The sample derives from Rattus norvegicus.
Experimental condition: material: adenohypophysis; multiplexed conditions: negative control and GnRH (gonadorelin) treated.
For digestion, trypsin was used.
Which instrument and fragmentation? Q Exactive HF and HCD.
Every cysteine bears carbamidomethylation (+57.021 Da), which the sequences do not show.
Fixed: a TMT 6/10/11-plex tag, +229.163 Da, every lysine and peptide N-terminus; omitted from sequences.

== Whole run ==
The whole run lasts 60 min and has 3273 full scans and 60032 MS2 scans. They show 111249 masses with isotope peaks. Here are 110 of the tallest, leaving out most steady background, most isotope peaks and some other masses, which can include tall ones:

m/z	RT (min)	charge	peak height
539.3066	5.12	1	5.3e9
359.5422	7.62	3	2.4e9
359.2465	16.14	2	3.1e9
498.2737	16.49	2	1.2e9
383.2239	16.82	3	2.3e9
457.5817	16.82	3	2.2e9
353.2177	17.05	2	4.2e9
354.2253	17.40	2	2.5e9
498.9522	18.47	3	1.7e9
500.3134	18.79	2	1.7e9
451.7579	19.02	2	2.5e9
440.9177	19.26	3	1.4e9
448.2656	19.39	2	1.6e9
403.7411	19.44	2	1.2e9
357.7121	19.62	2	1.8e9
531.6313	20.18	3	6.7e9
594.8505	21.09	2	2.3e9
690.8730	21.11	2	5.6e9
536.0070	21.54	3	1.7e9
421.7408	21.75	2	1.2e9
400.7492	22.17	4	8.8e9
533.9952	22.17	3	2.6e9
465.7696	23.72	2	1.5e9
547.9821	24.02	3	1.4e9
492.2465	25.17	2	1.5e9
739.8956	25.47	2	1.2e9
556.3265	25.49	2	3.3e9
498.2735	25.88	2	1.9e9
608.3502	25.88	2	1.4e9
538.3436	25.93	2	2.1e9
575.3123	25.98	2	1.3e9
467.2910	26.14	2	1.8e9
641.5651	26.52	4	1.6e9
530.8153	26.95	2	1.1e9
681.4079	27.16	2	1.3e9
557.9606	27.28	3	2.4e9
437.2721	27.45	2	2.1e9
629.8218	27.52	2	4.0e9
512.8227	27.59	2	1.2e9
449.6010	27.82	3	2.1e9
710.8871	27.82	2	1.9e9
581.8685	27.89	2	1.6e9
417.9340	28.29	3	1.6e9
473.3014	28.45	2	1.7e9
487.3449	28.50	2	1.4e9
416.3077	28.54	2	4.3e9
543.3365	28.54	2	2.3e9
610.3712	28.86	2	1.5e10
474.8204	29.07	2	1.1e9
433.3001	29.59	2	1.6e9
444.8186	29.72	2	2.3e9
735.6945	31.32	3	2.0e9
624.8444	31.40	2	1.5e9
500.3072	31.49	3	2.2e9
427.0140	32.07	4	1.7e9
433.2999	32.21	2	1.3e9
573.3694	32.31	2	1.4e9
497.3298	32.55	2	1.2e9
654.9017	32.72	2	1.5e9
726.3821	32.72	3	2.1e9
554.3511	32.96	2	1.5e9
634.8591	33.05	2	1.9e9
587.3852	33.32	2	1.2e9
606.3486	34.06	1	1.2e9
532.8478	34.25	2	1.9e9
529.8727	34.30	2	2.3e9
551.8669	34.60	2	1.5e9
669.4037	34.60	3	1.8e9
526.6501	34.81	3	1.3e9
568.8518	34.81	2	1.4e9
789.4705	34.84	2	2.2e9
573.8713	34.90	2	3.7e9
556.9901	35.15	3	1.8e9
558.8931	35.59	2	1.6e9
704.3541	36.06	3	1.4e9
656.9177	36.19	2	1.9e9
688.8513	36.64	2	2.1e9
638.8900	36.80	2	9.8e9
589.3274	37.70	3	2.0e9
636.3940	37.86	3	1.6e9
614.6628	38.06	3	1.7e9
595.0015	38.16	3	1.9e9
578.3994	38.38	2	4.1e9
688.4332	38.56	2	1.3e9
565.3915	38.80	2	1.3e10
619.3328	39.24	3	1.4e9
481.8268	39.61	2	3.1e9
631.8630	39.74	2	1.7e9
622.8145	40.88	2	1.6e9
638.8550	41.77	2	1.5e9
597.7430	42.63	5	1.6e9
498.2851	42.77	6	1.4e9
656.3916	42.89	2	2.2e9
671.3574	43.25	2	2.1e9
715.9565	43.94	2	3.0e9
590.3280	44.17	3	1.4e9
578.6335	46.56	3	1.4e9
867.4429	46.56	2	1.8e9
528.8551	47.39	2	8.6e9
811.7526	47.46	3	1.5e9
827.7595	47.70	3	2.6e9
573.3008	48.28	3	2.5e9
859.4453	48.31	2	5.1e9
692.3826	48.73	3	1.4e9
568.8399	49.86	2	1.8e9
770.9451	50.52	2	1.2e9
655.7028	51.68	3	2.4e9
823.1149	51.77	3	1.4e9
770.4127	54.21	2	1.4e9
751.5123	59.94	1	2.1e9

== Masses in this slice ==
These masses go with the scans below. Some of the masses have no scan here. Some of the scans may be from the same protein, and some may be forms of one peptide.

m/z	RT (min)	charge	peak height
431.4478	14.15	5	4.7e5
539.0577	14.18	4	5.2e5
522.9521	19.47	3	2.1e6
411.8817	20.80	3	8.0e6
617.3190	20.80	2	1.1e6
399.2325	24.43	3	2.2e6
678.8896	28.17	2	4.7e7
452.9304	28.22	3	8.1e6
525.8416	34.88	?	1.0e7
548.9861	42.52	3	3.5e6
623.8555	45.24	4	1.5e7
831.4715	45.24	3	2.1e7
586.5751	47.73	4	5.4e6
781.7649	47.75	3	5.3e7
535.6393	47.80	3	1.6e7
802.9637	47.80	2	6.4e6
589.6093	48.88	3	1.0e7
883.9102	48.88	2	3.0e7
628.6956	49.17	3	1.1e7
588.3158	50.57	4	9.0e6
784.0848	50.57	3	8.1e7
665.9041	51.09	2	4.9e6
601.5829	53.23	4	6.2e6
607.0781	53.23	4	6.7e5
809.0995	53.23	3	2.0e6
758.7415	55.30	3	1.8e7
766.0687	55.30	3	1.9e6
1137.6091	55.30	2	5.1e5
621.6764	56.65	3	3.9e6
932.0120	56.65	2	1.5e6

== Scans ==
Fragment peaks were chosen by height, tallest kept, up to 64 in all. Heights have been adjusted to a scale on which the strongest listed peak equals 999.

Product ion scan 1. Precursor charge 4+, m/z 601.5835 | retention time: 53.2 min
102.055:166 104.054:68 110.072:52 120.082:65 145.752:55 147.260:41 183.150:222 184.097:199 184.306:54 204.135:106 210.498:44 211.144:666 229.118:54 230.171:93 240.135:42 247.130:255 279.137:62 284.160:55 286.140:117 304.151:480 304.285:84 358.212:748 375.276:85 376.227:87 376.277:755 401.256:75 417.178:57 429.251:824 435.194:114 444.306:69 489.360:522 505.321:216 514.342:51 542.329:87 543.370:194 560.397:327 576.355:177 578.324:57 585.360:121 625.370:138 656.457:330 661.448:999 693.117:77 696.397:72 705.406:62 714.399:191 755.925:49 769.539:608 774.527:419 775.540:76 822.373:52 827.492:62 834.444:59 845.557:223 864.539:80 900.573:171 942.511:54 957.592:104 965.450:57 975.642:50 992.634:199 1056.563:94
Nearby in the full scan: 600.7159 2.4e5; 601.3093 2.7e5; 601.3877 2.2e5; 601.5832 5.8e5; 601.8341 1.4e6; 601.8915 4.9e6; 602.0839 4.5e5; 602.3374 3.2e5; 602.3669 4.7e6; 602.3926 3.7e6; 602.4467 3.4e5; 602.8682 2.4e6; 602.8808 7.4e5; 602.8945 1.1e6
Fragment assignments:
376.277,y1
505.321,y2
714.399,b4
576.355,y3
102.055,Imm-E
585.360,b3
1056.563,b7
230.171,intact tag
696.397,b4-H2O
705.406,y4
827.492,b5
834.444,y5
942.511,b6
Best hit: LQNELDNVSTLLEEAEK
Confidence: 0.99
From: Myosin-10 (Myh10, Q9JLT0)

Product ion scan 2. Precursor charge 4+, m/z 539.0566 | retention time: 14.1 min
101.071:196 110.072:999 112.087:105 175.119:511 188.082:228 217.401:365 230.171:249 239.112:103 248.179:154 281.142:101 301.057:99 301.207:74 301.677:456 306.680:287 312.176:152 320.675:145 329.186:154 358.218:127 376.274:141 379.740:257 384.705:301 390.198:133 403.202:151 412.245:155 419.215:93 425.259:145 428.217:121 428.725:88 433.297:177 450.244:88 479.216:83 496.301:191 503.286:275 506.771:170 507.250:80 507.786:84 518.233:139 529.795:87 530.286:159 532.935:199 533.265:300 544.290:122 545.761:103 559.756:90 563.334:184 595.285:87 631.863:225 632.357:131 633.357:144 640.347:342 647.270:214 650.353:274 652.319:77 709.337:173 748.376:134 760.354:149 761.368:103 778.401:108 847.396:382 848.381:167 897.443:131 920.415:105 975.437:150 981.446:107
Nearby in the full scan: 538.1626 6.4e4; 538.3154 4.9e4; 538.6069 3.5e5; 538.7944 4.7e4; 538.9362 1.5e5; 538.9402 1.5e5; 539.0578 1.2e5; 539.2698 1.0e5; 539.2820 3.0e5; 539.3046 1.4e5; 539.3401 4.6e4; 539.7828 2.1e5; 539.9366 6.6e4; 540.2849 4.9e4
Fragment assignments:
110.072,Imm-H
650.353,y4
230.171,intact tag
631.863,b6^2+
101.071,Imm-Q
563.334,b5^2+
433.297,y2
376.274,y1
778.401,y5
761.368,y5-NH3
Best hit: KQHICHIQGCGK
Confidence: 0.98
From: Transcription factor Sp1 (Sp1, Q01714)
Probably co-isolated: CIHQSLEDNNR, charge 3, m/z 538.93; its peaks: y1 175.119, y3 403.202, b2 503.286, y4 518.233, b3 640.347, y5 647.270, y6 760.354, y7 847.396

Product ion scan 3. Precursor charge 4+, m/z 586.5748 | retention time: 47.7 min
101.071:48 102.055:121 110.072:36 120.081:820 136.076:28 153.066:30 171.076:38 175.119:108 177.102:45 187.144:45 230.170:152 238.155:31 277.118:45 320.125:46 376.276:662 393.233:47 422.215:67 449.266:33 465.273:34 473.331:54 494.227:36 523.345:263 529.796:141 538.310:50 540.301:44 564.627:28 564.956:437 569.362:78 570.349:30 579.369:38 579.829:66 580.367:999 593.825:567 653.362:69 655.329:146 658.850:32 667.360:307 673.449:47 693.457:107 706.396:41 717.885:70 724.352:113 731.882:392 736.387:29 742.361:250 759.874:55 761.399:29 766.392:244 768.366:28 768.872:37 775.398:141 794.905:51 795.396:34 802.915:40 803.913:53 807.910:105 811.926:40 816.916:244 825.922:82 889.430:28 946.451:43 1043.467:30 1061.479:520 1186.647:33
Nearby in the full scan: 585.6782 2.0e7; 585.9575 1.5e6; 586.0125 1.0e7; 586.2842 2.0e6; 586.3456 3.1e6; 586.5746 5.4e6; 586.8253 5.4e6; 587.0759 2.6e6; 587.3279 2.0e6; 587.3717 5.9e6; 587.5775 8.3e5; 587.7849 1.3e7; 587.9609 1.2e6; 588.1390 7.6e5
Fragment assignments:
580.367,y3
120.081,Imm-F
376.276,y1
593.825,b8^2+
731.882,b10^2+
667.360,b9^2+
523.345,y2
816.916,b12-H2O^2+
766.392,b11-H2O^2+
230.170,intact tag
775.398,b11^2+
529.796,b7^2+
102.055,Imm-E
693.457,y4
825.922,b12^2+
101.071,Imm-Q
277.118,internal-EF
465.273,b6^2+
1186.647,b8
658.850,b9-NH3^2+
Best hit: IRPGEFEQFESTIGFK
Confidence: 0.99
From: Erythrocyte membrane protein band 4.1-like 3 (Epb41l3, A6KF70)

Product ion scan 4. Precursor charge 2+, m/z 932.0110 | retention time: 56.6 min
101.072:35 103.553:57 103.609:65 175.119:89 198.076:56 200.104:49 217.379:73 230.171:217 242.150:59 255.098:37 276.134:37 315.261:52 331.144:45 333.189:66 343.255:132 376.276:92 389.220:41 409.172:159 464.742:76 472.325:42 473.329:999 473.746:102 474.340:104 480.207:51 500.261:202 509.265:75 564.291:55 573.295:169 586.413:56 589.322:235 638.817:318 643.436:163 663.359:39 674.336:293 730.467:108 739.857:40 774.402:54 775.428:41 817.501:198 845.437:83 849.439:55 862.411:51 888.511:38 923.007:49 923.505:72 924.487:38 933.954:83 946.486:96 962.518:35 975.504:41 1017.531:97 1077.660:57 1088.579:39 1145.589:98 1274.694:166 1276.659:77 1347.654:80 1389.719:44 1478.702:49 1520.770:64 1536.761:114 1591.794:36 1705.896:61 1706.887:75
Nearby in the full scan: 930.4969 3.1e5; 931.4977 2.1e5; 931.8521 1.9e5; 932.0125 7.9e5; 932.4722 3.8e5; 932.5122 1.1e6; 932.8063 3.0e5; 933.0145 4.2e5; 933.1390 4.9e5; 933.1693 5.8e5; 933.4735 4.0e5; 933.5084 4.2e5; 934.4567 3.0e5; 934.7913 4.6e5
Fragment assignments:
589.322,b3
230.171,intact tag
1274.694,y12
343.255,b1
175.119,y1
923.505,p-NH3^2+
333.189,y3
1520.770,y14
315.261,a1
862.411,b6
923.007,p-H2O^2+
1389.719,y13
975.504,b7
775.428,y7
1088.579,b8
888.511,y8
Best hit: LMDGSEILSLLESAR
Confidence: 0.99
From: Erythrocyte membrane protein band 4.1-like 3 (Epb41l3, A6KF70)

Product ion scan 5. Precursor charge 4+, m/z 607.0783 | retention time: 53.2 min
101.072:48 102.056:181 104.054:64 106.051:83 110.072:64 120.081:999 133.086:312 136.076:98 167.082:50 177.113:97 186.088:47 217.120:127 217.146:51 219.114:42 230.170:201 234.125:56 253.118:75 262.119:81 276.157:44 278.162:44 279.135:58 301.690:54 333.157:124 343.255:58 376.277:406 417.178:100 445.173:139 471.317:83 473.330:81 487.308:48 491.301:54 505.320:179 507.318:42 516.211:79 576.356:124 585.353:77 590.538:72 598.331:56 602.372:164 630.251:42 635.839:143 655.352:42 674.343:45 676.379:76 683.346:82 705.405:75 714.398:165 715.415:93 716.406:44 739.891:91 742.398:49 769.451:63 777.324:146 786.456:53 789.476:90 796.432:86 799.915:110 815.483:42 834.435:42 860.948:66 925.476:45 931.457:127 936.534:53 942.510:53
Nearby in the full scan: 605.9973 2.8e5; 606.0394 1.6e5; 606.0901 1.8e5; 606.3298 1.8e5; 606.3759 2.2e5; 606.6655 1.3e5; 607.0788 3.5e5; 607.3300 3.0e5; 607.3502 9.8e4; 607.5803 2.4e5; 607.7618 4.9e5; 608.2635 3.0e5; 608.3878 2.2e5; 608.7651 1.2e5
Against scan 1, the neutral mass is about 21.98 Da heavier. Shared peaks include scan 1's b3, b4, b6, y1, y2, y3 and y4.
Fragment assignments:
376.277,y1
230.170,intact tag
102.056,Imm-E
505.320,y2
714.398,b4
635.839,y9^2+
576.356,y3
799.915,y12^2+
471.317,b2
585.353,b3
676.379,y10-H2O^2+
705.405,y4
343.255,b1
942.510,b6
742.398,y11^2+
487.308,y2-H2O
101.072,Imm-Q
925.476,b6-NH3
Best hit: LQNELDNVSTLLEEAEK with a sodium ion in place of a proton (+21.982 Da); the site is not settled
Confidence: 0.90
From: Myosin-10 (Myh10, Q9JLT0)

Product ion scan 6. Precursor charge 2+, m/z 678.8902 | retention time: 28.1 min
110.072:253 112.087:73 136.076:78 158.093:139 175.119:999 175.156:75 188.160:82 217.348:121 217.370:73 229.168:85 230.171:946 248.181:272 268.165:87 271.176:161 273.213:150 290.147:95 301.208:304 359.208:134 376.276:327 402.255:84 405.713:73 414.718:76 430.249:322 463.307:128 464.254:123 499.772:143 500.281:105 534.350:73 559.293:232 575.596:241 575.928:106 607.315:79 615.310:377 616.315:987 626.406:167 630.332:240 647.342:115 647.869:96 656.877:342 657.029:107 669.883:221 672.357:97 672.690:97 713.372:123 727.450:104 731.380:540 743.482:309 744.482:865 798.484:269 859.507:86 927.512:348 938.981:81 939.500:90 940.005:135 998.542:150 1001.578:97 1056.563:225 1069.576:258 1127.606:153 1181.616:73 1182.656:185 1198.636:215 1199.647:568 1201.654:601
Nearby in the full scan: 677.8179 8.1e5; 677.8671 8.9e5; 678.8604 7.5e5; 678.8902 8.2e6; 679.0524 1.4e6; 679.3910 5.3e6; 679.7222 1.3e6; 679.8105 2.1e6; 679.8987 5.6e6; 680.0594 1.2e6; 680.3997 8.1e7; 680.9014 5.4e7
Fragment assignments:
175.119,y1
230.171,intact tag
731.380,b5
927.512,b7
430.249,b2
301.208,b1
798.484,y8
1069.576,b9
630.332,b4
559.293,b3
1056.563,y10
669.883,p-H2O^2+
1182.656,b10
626.406,y6
271.176,y2-NH3
273.213,a1
998.542,b8
158.093,y1-NH3
713.372,b5-H2O
727.450,y7
268.165,internal-PVA
402.255,a2
112.087,Imm-R-NH3
Best hit: AEEATPVAALR
Confidence: 0.99
From: Erythrocyte membrane protein band 4.1-like 3 (Epb41l3, A6KF70)

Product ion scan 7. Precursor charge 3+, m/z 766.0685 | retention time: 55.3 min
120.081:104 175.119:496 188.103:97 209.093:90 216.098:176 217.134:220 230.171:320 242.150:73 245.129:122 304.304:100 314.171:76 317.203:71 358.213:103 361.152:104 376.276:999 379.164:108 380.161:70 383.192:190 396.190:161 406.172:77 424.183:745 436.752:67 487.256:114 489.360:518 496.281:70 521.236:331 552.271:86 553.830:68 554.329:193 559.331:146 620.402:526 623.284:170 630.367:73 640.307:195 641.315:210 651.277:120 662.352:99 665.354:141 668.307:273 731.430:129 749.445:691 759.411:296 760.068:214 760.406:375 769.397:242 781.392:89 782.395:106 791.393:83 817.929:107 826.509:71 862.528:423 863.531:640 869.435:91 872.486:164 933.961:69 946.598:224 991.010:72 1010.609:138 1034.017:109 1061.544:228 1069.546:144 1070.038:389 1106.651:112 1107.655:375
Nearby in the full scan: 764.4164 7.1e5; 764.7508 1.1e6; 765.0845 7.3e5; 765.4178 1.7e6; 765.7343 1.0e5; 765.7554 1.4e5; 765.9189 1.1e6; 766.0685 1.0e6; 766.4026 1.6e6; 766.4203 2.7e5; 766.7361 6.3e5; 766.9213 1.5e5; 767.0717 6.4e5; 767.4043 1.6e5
Fragment assignments:
175.119,y1
760.406,p-H2O^3+ isotope
230.171,intact tag
759.411,b5
769.397,y13^2+
760.068,p-H2O^3+
559.331,b3
662.352,y6
869.435,y15^2+
630.367,b4
317.203,b1
933.961,y16^2+
Best hit: SLEAEILQLQEELASSER, carrying a sodium ion in place of a proton (+21.982 Da) at an undetermined site
Confidence: 0.40
From: Myosin-10 (Myh10, Q9JLT0), if the peptide is right

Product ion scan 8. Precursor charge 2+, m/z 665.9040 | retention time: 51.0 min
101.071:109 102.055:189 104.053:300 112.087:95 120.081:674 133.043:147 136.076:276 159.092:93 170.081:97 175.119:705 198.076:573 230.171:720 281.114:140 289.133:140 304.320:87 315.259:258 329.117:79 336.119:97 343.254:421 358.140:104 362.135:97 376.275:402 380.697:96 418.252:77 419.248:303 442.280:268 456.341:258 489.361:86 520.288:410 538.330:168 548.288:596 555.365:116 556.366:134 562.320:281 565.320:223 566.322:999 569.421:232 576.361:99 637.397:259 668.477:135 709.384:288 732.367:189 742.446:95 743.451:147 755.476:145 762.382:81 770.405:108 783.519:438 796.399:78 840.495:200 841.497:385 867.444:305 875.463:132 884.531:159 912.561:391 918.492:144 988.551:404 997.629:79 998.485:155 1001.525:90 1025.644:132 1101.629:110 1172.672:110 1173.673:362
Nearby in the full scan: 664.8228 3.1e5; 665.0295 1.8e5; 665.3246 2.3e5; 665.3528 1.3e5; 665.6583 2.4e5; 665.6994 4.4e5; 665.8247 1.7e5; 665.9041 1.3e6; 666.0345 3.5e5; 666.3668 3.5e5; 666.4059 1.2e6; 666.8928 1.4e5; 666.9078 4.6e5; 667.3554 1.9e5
Fragment assignments:
230.171,intact tag
175.119,y1
548.288,y4
783.519,b5
343.254,b1
988.551,y8
912.561,b6
419.248,y3
104.053,Imm-M
315.259,a1
456.341,b2
569.421,b3
102.055,Imm-E
289.133,y2-NH3
875.463,y7
1025.644,b7
112.087,Imm-R-NH3
762.382,y6
Best hit: ILLVDEIMR
Confidence: 0.99
From: T-complex protein 1 subunit zeta (Cct6a, F7ELS2)

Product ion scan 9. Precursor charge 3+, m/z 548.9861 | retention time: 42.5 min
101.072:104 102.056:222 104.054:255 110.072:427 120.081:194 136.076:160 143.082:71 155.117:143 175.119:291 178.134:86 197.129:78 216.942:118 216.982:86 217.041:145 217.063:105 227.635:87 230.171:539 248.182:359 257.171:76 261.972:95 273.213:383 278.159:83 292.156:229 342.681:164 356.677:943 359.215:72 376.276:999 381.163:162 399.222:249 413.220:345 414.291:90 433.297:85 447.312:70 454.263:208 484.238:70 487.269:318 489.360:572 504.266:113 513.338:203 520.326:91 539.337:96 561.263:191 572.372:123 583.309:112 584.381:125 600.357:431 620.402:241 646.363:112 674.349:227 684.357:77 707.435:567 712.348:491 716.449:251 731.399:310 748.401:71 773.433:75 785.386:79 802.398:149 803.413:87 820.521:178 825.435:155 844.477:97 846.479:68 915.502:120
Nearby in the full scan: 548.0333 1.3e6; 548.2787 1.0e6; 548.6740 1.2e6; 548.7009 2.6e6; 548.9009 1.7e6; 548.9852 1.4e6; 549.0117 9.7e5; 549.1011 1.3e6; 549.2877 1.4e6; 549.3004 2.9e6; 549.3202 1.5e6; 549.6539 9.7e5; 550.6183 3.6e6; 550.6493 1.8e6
Fragment assignments:
376.276,y1
356.677,b4^2+
489.360,y2
707.435,y4
230.171,intact tag
712.348,b4
110.072,Imm-H
413.220,b5^2+
104.054,Imm-M
620.402,y3
292.156,b3^2+
102.056,Imm-E
454.263,b2
820.521,y5
825.435,b5
583.309,b3
227.635,b2^2+
684.357,a4
Best hit: SHEEILSMLK
Confidence: 0.99
From: Myosin-10 (Myh10, Q9JLT0)

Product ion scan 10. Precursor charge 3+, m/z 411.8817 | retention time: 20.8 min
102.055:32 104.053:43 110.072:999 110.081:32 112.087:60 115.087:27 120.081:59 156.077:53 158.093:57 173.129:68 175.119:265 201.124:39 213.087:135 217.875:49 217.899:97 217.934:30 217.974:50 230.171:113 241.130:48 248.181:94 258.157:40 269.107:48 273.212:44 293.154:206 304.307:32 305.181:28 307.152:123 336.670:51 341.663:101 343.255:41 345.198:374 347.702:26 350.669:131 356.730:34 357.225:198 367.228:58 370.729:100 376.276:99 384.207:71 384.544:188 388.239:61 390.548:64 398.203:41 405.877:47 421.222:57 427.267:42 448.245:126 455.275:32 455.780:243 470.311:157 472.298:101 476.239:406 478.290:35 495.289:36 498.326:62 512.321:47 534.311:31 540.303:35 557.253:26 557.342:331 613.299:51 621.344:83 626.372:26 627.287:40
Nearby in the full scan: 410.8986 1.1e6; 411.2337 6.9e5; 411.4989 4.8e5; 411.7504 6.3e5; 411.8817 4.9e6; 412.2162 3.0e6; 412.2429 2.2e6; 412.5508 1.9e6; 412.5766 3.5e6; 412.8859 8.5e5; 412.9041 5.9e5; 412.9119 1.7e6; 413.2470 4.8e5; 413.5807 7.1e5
Fragment assignments:
110.072,Imm-H
476.239,b2
345.198,b1
557.342,y5-CH4SO
175.119,y1
357.225,y3-CH4SO
470.311,y4-CH4SO
350.669,b4^2+
448.245,a2
307.152,b3^2+
230.171,intact tag
341.663,b4-H2O^2+
621.344,y5
173.129,internal-SL-CO
390.548,p-CH4SO^3+
112.087,Imm-R-NH3
158.093,y1-NH3
421.222,y3
613.299,b3
269.107,internal-MH
405.877,p-H2O^3+
104.053,Imm-M
398.203,b5-H2O^2+
258.157,y2-CH4SO
201.124,internal-SL
534.311,y4
Best hit: DMHSLVM(ox)R
Confidence: 0.99
From: SPRY domain-containing protein 7 (Spryd7, Q5M7T2)

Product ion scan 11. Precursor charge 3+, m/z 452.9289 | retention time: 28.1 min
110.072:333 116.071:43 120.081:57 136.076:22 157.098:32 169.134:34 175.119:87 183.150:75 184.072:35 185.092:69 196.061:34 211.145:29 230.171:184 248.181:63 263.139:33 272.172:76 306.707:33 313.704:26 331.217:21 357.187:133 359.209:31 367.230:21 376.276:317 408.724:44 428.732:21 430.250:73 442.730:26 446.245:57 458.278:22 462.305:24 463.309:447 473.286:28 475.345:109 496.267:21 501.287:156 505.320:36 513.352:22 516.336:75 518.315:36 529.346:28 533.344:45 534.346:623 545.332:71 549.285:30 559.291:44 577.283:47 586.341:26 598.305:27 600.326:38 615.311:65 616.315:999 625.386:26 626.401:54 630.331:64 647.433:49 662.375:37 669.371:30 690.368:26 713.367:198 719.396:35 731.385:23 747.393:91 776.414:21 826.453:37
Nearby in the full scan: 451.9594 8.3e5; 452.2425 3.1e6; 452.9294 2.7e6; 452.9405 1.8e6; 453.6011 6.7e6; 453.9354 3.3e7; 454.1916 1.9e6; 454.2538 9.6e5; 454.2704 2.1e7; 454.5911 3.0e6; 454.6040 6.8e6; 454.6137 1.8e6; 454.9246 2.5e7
Same neutral mass as scan 6, in a different charge state and at about the same time. The peaks in common include that scan's b2, b3, b4, b5, y1 and y6.
Fragment assignments:
713.367,b5-H2O
230.171,intact tag
175.119,y1
430.250,b2
630.331,b4
626.401,y6
559.291,b3
529.346,y5
313.704,y6^2+
731.385,b5
Best hit: AEEATPVAALR
Confidence: 0.90
From: Erythrocyte membrane protein band 4.1-like 3 (Epb41l3, A6KF70)

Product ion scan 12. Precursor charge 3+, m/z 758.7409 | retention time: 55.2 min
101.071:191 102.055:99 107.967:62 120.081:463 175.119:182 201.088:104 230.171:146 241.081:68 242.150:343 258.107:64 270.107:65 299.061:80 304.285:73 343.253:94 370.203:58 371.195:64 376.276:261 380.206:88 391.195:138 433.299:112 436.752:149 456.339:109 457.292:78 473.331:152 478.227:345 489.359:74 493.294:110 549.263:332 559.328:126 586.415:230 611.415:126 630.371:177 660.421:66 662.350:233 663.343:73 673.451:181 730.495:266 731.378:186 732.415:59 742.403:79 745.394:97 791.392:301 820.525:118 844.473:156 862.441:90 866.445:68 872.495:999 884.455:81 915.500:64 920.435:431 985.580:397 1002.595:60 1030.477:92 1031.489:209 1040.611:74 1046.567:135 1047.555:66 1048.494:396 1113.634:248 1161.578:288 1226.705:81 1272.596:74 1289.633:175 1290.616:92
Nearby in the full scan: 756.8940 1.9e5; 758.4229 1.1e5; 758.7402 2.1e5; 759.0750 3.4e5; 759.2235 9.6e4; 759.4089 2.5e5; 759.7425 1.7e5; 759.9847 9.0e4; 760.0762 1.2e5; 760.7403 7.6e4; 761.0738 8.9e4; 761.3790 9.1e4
Fragment assignments:
872.495,b6
920.435,y8
985.580,b7
1048.494,y9
478.227,y4
242.150,internal-LQ
549.263,y5
791.392,y7
1161.578,y10
1113.634,b8
662.350,y6
101.071,Imm-Q
175.119,y1
630.371,b4
1289.633,y11
230.171,intact tag
391.195,y3
559.328,b3
201.088,internal-EA
102.055,Imm-E
1030.477,y9-H2O
258.107,internal-QE
371.195,internal-LQE
Best hit: SLEAEILQLQEELASSER
Confidence: 0.99
From: Myosin-10 (Myh10, Q9JLT0)

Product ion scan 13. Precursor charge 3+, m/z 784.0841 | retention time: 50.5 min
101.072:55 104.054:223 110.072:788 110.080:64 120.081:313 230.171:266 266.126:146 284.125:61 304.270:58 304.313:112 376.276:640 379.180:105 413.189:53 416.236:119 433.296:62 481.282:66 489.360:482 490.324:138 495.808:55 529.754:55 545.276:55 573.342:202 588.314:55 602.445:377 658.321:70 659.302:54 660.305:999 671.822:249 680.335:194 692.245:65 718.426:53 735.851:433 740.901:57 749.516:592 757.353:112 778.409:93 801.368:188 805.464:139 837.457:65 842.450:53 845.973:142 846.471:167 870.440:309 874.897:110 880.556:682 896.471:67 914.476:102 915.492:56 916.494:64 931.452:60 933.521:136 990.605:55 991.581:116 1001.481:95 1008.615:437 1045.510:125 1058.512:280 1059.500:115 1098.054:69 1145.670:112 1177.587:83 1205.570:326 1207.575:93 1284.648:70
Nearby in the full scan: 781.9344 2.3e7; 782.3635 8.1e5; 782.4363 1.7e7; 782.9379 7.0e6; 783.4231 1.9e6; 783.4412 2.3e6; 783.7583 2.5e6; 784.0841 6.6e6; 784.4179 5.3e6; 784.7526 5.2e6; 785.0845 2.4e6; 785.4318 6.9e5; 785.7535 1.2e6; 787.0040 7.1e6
Fragment assignments:
660.305,b4
110.072,Imm-H
880.556,y5
376.276,y1
749.516,y4
489.360,y2
1008.615,y6
735.851,b11^2+
602.445,y3
1205.570,b9
120.081,Imm-F
870.440,b6
1058.512,b8
230.171,intact tag
671.822,b10^2+
104.054,Imm-M
573.342,y7^2+
801.368,b12^2+
846.471,y12^2+ isotope
266.126,internal-HQ
845.973,y12^2+
416.236,b2
991.581,y6-NH3
757.353,b5
1145.670,y7
874.897,b13^2+
1001.481,b7
778.409,p-NH3^3+
837.457,y12-NH3^2+
931.452,b14^2+
740.901,y10^2+
545.276,b3
101.072,Imm-Q
842.450,a6
Best hit: ADEDPIMGFHQMFLLK
Confidence: 0.99
From: Nuclear transport factor 2 (Nutf2, P61972)

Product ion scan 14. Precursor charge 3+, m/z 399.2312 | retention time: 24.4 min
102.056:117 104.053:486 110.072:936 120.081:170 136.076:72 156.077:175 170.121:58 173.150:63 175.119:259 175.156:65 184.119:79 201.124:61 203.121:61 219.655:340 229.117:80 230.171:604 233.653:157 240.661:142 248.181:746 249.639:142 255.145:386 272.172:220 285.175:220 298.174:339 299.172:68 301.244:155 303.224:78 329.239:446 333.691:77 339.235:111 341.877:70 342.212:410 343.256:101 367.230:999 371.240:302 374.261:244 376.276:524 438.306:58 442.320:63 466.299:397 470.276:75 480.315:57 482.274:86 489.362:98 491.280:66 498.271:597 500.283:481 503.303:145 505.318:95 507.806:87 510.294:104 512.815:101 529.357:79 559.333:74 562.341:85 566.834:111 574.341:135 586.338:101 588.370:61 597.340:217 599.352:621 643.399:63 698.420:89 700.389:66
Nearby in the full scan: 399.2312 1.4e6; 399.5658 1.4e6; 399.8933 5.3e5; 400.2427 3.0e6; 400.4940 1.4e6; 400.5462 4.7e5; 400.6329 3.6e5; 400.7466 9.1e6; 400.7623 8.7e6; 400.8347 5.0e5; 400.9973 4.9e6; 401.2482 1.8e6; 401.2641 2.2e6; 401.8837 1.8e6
Fragment assignments:
367.230,b1
110.072,Imm-H
230.171,intact tag
466.299,b2
298.174,b3^2+
175.119,y1
233.653,b2^2+
102.056,Imm-E
339.235,a1
184.119,b1^2+
333.691,b4^2+
299.172,internal-ANL
438.306,a2
Best hit: HVEANLQR
Confidence: 0.85
From: Filensin (Bfsp1, Q02435)

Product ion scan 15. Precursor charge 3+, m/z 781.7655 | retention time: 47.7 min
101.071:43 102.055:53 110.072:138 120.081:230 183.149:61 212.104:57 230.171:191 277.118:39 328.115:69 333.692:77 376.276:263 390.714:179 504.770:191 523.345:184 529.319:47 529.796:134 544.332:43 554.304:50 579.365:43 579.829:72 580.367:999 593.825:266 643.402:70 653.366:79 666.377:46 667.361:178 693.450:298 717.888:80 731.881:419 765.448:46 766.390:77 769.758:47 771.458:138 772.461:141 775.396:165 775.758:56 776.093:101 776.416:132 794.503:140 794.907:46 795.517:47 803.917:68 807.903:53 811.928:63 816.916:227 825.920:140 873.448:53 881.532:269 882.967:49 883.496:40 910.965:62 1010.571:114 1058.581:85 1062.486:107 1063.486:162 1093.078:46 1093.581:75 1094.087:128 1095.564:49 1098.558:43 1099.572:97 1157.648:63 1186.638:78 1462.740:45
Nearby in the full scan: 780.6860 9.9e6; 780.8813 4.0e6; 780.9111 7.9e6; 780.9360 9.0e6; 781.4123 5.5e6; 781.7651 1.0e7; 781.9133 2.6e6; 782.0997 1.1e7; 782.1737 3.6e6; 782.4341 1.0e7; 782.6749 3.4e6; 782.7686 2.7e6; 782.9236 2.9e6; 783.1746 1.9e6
The same neutral mass as scan 3, at another charge and at about the same time. The peaks in common include that scan's b9^2+, b10^2+, b11^2+, b12^2+, y1, y2, y3 and y4.
Fragment assignments:
580.367,y3
731.881,b10^2+
693.450,y4
881.532,y6
593.825,b8^2+
376.276,y1
120.081,Imm-F
816.916,b12-H2O^2+
230.171,intact tag
523.345,y2
667.361,b9^2+
775.396,b11^2+
825.920,b12^2+
794.503,y5
529.796,b7^2+
1010.571,y7
776.093,p-NH3^3+
1058.581,b7
1186.638,b8
766.390,b11-H2O^2+
1157.648,y8
910.965,b14^2+
775.758,p-H2O^3+
102.055,Imm-E
873.448,b13-H2O^2+
765.448,b5-NH3
1462.740,b10
101.071,Imm-Q
277.118,internal-EF
Best hit: IRPGEFEQFESTIGFK
Confidence: 0.99
From: Erythrocyte membrane protein band 4.1-like 3 (Epb41l3, A6KF70)

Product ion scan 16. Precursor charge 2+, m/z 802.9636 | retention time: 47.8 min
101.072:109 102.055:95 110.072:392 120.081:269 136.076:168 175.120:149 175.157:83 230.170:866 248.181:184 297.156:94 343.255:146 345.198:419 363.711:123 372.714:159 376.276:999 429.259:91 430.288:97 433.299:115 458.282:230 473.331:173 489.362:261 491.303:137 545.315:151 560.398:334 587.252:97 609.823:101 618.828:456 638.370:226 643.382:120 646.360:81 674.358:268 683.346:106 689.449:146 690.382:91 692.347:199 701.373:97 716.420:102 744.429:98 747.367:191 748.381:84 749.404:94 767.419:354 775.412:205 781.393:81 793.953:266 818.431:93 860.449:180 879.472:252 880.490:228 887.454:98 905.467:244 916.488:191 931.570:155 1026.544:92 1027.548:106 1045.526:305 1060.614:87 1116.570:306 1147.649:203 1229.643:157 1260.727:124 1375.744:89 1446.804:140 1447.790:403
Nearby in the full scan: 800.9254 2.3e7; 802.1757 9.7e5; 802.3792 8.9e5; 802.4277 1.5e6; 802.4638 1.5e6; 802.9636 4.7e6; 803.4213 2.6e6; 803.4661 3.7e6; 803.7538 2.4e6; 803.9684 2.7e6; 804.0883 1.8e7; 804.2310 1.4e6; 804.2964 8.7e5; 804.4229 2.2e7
Fragment assignments:
376.276,y1
230.170,intact tag
345.198,b1
560.398,y3
1116.570,b8
1045.526,b7
674.358,b4
793.953,p-H2O^2+
489.362,y2
458.282,b2
1147.649,y8
916.488,b6
1229.643,b9
931.570,y6
545.315,b3
689.449,y4
1260.727,y9
430.288,a2
102.055,Imm-E
1060.614,y7
646.360,a4
Best hit: DLSEELEALK
Confidence: 0.99
From: Myosin-10 (Myh10, Q9JLT0)

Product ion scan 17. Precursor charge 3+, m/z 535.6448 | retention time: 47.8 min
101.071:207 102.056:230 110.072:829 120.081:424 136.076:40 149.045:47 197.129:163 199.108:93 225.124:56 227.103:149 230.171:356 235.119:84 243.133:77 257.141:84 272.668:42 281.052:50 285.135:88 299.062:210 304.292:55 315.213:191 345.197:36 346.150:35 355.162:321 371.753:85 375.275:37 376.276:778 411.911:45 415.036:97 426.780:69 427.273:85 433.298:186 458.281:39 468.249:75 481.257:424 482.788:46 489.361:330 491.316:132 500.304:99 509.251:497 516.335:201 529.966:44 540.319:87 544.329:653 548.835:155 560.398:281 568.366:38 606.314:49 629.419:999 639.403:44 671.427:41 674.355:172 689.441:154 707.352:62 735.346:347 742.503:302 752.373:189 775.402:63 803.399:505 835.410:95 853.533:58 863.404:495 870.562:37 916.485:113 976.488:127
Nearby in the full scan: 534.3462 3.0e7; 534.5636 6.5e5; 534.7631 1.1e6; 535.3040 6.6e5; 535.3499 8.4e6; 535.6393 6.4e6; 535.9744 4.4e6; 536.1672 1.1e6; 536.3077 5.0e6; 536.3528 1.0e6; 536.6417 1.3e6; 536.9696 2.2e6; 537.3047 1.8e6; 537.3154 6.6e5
Same neutral mass as scan 16, at another charge and at about the same time. The peaks in common include that scan's b1, b2, b4, b6, y1, y2, y3 and y4.
Fragment assignments:
376.276,y1
803.399,b5
230.171,intact tag
489.361,y2
560.398,y3
102.056,Imm-E
674.355,b4
689.441,y4
916.485,b6
775.402,a5
529.966,p-NH3^3+
671.427,y4-H2O
458.281,b2
345.197,b1
Best hit: DLSEELEALK
Confidence: 0.99
From: Myosin-10 (Myh10, Q9JLT0)

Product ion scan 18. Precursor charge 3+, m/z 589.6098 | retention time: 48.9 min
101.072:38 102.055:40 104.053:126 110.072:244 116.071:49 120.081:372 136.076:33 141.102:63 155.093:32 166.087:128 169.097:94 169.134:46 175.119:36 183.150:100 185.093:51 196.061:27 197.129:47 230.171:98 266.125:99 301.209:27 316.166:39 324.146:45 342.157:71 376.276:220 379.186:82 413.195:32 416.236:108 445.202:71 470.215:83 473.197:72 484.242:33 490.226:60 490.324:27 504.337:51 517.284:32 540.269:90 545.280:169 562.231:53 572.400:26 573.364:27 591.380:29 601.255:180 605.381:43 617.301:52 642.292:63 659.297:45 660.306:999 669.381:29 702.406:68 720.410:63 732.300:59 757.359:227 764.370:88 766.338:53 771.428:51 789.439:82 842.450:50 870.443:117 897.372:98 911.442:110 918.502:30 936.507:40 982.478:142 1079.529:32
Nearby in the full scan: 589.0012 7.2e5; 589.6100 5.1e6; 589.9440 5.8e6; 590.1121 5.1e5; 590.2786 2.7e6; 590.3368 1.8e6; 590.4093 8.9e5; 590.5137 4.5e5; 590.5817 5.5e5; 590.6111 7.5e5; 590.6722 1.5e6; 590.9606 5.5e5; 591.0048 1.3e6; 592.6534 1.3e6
Against scan 13, this peptide measures about 583.42 Da lighter. Shared peaks include scan 13's b2, b3, b4, b5 and b6. Shifted by that mass: scan 13's y4 to 166.087 (y1 here).
Fragment assignments:
660.306,b4
120.081,Imm-F
110.072,Imm-H
757.359,b5
545.280,b3
166.087,y1
104.053,Imm-M
870.443,b6
416.236,b2
266.125,internal-HQ
897.372,y7
230.171,intact tag
470.215,internal-GFHQ
473.197,internal-MGFH
342.157,internal-GFH
642.292,b4-H2O
766.338,y6
842.450,a6
102.055,Imm-E
101.072,Imm-Q
413.195,internal-FHQ
517.284,a3
301.209,b1
Best hit: ADEDPIMGFHQMF
Confidence: 0.99
From: Nuclear transport factor 2 (Nutf2, P61972)

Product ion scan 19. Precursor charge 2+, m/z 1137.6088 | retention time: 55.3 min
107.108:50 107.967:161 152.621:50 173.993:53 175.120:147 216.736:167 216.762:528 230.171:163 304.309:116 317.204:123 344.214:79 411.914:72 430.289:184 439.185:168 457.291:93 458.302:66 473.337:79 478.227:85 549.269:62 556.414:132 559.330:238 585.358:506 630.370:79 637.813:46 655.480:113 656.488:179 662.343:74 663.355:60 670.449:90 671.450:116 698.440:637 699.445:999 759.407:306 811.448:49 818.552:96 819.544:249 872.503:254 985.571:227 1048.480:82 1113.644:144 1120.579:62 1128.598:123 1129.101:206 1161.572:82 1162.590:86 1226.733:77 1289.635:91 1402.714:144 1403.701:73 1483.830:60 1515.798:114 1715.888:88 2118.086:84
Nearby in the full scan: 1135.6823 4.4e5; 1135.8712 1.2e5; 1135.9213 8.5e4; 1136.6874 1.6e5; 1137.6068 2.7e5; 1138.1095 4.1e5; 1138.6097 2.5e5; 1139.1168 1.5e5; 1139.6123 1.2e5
The same neutral mass as scan 12, at another charge and at about the same time. The peaks in common include that scan's b8, y1, y4, y5, y6, y9, y10 and y11.
Fragment assignments:
759.407,b5
872.503,b6
559.330,b3
985.571,b7
1129.101,p-NH3^2+
430.289,b2
230.171,intact tag
175.120,y1
1113.644,b8
1402.714,y12
1128.598,p-H2O^2+
317.204,b1
1515.798,y13
1289.635,y11
1715.888,y15
478.227,y4
1161.572,y10
1048.480,y9
630.370,b4
1226.733,b9
662.343,y6
549.269,y5
1483.830,b11
Best hit: SLEAEILQLQEELASSER
Confidence: 0.99
From: Myosin-10 (Myh10, Q9JLT0)

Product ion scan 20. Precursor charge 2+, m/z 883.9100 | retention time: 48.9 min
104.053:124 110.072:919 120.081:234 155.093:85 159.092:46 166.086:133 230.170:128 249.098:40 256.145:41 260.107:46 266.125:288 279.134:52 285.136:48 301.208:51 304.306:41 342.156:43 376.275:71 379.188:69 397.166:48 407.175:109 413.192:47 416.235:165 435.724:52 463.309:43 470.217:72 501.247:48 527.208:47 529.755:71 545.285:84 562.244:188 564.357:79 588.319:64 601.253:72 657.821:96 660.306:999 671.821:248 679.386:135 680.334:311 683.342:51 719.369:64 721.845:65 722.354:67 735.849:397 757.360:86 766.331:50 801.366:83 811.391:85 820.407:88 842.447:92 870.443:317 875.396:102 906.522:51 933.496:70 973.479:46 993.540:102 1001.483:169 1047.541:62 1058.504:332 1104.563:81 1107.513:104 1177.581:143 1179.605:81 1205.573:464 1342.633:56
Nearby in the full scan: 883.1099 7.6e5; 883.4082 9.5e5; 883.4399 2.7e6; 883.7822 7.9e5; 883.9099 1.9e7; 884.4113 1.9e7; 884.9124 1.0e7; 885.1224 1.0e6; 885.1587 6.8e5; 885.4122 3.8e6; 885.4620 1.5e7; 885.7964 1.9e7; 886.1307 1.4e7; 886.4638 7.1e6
Same neutral mass as scan 18, at another charge and at about the same time. The peaks in common include that scan's b1, b2, b4, b5, b6, y1 and y6.
Fragment assignments:
660.306,b4
110.072,Imm-H
1205.573,b9
735.849,b11^2+
1058.504,b8
870.443,b6
266.125,internal-HQ
671.821,b10^2+
120.081,Imm-F
562.244,y4
1001.483,b7
416.235,b2
1177.581,a9
166.086,y1
230.170,intact tag
104.053,Imm-M
407.175,y3-H2O
1107.513,y9
875.396,p-NH3^2+
842.447,a6
757.360,b5
801.366,b12^2+
470.217,internal-GFHQ
1342.633,b10
301.208,b1
766.331,y6
397.166,internal-HQM
285.136,internal-FH
413.192,internal-FHQ
260.107,internal-QM
342.156,internal-GFH
Best hit: ADEDPIMGFHQMF
Confidence: 0.99
From: Nuclear transport factor 2 (Nutf2, P61972)

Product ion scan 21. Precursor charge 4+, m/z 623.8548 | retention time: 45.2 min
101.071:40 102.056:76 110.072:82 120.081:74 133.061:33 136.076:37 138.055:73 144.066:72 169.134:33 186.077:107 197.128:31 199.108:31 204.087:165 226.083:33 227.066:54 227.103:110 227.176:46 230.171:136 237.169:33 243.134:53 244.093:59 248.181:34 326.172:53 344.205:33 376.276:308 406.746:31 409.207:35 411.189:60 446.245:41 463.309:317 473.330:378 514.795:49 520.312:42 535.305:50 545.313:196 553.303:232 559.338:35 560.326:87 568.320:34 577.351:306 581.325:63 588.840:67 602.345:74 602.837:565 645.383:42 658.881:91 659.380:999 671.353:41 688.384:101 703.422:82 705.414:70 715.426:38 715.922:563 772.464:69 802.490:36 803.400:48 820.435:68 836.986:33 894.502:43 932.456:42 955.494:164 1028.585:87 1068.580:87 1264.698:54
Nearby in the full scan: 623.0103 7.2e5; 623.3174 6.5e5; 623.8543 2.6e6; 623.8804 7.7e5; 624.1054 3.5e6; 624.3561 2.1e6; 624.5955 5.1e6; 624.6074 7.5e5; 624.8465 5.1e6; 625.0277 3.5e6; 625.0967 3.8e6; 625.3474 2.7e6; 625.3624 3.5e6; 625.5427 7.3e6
Fragment assignments:
659.380,b7^2+
602.837,b6^2+
715.922,b8^2+
463.309,y2
376.276,y1
577.351,y3
553.303,b5^2+
230.171,intact tag
688.384,y4-NH3
560.326,y3-NH3
102.056,Imm-E
705.414,y4
772.464,b9^2+
820.435,y5
244.093,internal-DQ
243.134,internal-LE
227.176,internal-LL
894.502,b11^2+
932.456,y6-NH3
101.071,Imm-Q
559.338,y3-H2O
344.205,y4-H2O^2+
836.986,b10^2+
Best hit: KMEEEVLLLEDQNSK
Confidence: 0.99
From: Myosin-10 (Myh10, Q9JLT0)

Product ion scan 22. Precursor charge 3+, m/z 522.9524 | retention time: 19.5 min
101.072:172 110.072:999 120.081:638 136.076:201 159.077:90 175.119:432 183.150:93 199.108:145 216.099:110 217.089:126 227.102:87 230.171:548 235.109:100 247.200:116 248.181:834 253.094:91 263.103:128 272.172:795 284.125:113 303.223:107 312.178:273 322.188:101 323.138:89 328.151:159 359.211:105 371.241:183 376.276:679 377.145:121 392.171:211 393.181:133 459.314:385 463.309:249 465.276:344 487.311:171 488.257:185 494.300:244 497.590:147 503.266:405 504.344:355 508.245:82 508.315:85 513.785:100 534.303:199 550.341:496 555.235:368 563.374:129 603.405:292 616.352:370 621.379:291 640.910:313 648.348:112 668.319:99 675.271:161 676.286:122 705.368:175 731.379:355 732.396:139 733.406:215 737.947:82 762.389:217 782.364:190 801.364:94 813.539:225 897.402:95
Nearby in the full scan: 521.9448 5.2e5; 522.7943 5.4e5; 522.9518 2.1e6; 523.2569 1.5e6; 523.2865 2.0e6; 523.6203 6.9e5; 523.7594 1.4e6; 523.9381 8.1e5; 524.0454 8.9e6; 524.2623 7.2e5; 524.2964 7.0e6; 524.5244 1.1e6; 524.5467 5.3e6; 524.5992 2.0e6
Fragment assignments:
376.276,y1
230.171,intact tag
550.341,y3
503.266,b3
616.352,b4
731.379,b5
621.379,y4
463.309,y2
101.072,Imm-Q
Best hit: SDAIDSQASSK
Confidence: 0.99
From: Osteopontin (Spp1, P08721)

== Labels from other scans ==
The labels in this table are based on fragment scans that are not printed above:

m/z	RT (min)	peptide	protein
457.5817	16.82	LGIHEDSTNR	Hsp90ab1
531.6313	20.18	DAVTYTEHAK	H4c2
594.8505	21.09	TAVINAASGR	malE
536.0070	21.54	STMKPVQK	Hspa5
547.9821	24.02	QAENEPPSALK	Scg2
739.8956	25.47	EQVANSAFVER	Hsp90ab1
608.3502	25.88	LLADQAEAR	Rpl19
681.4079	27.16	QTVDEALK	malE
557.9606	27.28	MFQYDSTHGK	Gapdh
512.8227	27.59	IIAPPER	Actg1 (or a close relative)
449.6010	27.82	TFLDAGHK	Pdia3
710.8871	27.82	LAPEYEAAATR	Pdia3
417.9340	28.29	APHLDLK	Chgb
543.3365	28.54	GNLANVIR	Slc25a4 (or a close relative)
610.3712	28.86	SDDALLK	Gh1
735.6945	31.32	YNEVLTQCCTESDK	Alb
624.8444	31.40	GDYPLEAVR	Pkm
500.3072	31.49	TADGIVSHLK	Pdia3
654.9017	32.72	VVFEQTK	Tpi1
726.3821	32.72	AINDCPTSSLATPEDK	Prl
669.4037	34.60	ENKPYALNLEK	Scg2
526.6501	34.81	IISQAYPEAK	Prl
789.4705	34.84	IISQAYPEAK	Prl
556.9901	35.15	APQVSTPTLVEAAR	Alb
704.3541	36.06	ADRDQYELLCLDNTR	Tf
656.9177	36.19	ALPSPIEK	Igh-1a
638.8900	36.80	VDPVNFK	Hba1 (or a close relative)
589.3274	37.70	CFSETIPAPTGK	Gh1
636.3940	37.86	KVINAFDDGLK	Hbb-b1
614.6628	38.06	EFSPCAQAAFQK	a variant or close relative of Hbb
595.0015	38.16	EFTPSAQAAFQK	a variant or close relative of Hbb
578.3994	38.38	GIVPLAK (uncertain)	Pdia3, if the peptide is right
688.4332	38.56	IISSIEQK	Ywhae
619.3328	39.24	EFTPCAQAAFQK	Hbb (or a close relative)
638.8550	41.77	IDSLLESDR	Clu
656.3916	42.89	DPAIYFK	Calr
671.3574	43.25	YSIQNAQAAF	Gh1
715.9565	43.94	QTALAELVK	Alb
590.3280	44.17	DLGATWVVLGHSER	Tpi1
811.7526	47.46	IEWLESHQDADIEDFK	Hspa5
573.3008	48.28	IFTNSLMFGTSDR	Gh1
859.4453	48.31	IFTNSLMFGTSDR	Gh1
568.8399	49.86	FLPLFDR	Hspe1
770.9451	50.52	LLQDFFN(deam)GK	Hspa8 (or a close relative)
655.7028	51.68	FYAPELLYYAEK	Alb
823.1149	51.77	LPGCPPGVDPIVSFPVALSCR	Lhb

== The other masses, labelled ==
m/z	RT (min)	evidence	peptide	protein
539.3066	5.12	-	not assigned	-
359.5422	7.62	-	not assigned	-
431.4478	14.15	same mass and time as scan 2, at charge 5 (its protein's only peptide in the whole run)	KQHICHIQGCGK	Sp1 (rests on one peptide)
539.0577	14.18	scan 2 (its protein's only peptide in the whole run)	KQHICHIQGCGK	Sp1 (rests on one peptide)
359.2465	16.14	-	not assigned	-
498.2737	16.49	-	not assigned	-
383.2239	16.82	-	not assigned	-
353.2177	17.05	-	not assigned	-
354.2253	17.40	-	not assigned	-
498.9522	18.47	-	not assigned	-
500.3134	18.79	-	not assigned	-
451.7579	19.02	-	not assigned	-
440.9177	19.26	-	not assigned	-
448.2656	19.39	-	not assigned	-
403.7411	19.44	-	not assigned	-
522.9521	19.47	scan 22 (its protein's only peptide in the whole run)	SDAIDSQASSK	Spp1 (rests on one peptide)
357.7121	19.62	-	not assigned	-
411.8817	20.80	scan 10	DMHSLVM(ox)R	Spryd7
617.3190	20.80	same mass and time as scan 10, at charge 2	DMHSLVM(ox)R	Spryd7
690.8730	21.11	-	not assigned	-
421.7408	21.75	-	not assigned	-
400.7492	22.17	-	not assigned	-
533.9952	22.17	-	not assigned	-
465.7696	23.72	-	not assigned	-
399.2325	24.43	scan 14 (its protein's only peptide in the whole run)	HVEANLQR	Bfsp1 (rests on one peptide)
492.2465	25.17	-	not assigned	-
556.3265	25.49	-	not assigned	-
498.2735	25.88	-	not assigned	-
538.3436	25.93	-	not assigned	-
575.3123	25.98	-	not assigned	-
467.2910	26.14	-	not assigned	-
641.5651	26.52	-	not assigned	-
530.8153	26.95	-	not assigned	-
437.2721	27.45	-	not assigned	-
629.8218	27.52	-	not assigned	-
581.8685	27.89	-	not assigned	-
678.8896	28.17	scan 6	AEEATPVAALR	Epb41l3
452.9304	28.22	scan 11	AEEATPVAALR	Epb41l3
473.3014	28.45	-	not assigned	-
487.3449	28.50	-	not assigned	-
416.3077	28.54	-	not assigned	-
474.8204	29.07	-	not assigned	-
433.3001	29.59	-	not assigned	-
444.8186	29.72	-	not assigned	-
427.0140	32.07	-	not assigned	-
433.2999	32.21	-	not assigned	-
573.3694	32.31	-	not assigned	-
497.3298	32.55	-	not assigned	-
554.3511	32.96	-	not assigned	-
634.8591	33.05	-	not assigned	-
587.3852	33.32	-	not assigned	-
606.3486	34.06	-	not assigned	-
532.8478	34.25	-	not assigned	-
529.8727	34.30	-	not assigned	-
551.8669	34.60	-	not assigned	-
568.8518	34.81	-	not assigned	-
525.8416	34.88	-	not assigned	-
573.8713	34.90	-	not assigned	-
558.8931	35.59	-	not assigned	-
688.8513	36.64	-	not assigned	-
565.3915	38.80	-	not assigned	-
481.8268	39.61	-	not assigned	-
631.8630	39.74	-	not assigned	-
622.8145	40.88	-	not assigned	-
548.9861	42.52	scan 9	SHEEILSMLK	Myh10
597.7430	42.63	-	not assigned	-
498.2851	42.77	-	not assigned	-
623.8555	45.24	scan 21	KMEEEVLLLEDQNSK	Myh10
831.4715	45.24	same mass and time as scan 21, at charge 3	KMEEEVLLLEDQNSK	Myh10
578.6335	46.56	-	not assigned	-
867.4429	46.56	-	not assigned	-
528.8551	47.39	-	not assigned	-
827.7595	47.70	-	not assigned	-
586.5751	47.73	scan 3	IRPGEFEQFESTIGFK	Epb41l3
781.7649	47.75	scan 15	IRPGEFEQFESTIGFK	Epb41l3
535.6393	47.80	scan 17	DLSEELEALK	Myh10
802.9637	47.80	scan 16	DLSEELEALK	Myh10
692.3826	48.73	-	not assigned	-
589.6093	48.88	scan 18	ADEDPIMGFHQMF	Nutf2
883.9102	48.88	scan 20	ADEDPIMGFHQMF	Nutf2
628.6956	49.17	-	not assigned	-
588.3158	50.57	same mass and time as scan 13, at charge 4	ADEDPIMGFHQMFLLK	Nutf2
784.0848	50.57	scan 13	ADEDPIMGFHQMFLLK	Nutf2
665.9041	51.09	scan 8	ILLVDEIMR	Cct6a
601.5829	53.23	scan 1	LQNELDNVSTLLEEAEK	Myh10
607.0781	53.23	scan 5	LQNELDNVSTLLEEAEK plus a sodium ion in place of a proton (+21.982 Da), site not determined	Myh10
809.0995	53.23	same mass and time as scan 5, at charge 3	LQNELDNVSTLLEEAEK, carrying a sodium ion in place of a proton (+21.982 Da) at an undetermined site	Myh10
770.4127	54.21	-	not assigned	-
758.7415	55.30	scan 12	SLEAEILQLQEELASSER	Myh10
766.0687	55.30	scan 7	SLEAEILQLQEELASSER and a sodium ion in place of a proton (+21.982 Da), position not fixed by the fragments (only a guess)	Myh10, if the peptide is right
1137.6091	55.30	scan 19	SLEAEILQLQEELASSER	Myh10
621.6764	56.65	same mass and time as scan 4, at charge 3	LMDGSEILSLLESAR	Epb41l3
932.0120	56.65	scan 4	LMDGSEILSLLESAR	Epb41l3
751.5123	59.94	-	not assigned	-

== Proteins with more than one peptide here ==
- Scans 1, 5, 9, 12, 16, 17, 19 and 21: 5 peptides of Myosin-10 (Myh10, Q9JLT0). These scans cover residues 339-348, 982-996, 1143-1152, 1285-1301 and 1684-1701 of its 1976 residues. Scan 7 may belong here too.
- Scans 3, 4, 6, 11 and 15: 3 peptides of Erythrocyte membrane protein band 4.1-like 3 (Epb41l3, A6KF70). These scans cover residues 354-369, 509-519 and 808-822 of its 1105 residues.
- Scans 13, 18 and 20: 2 peptides of Nuclear transport factor 2 (Nutf2, P61972). These scans cover residues 91-106 of its 127 residues.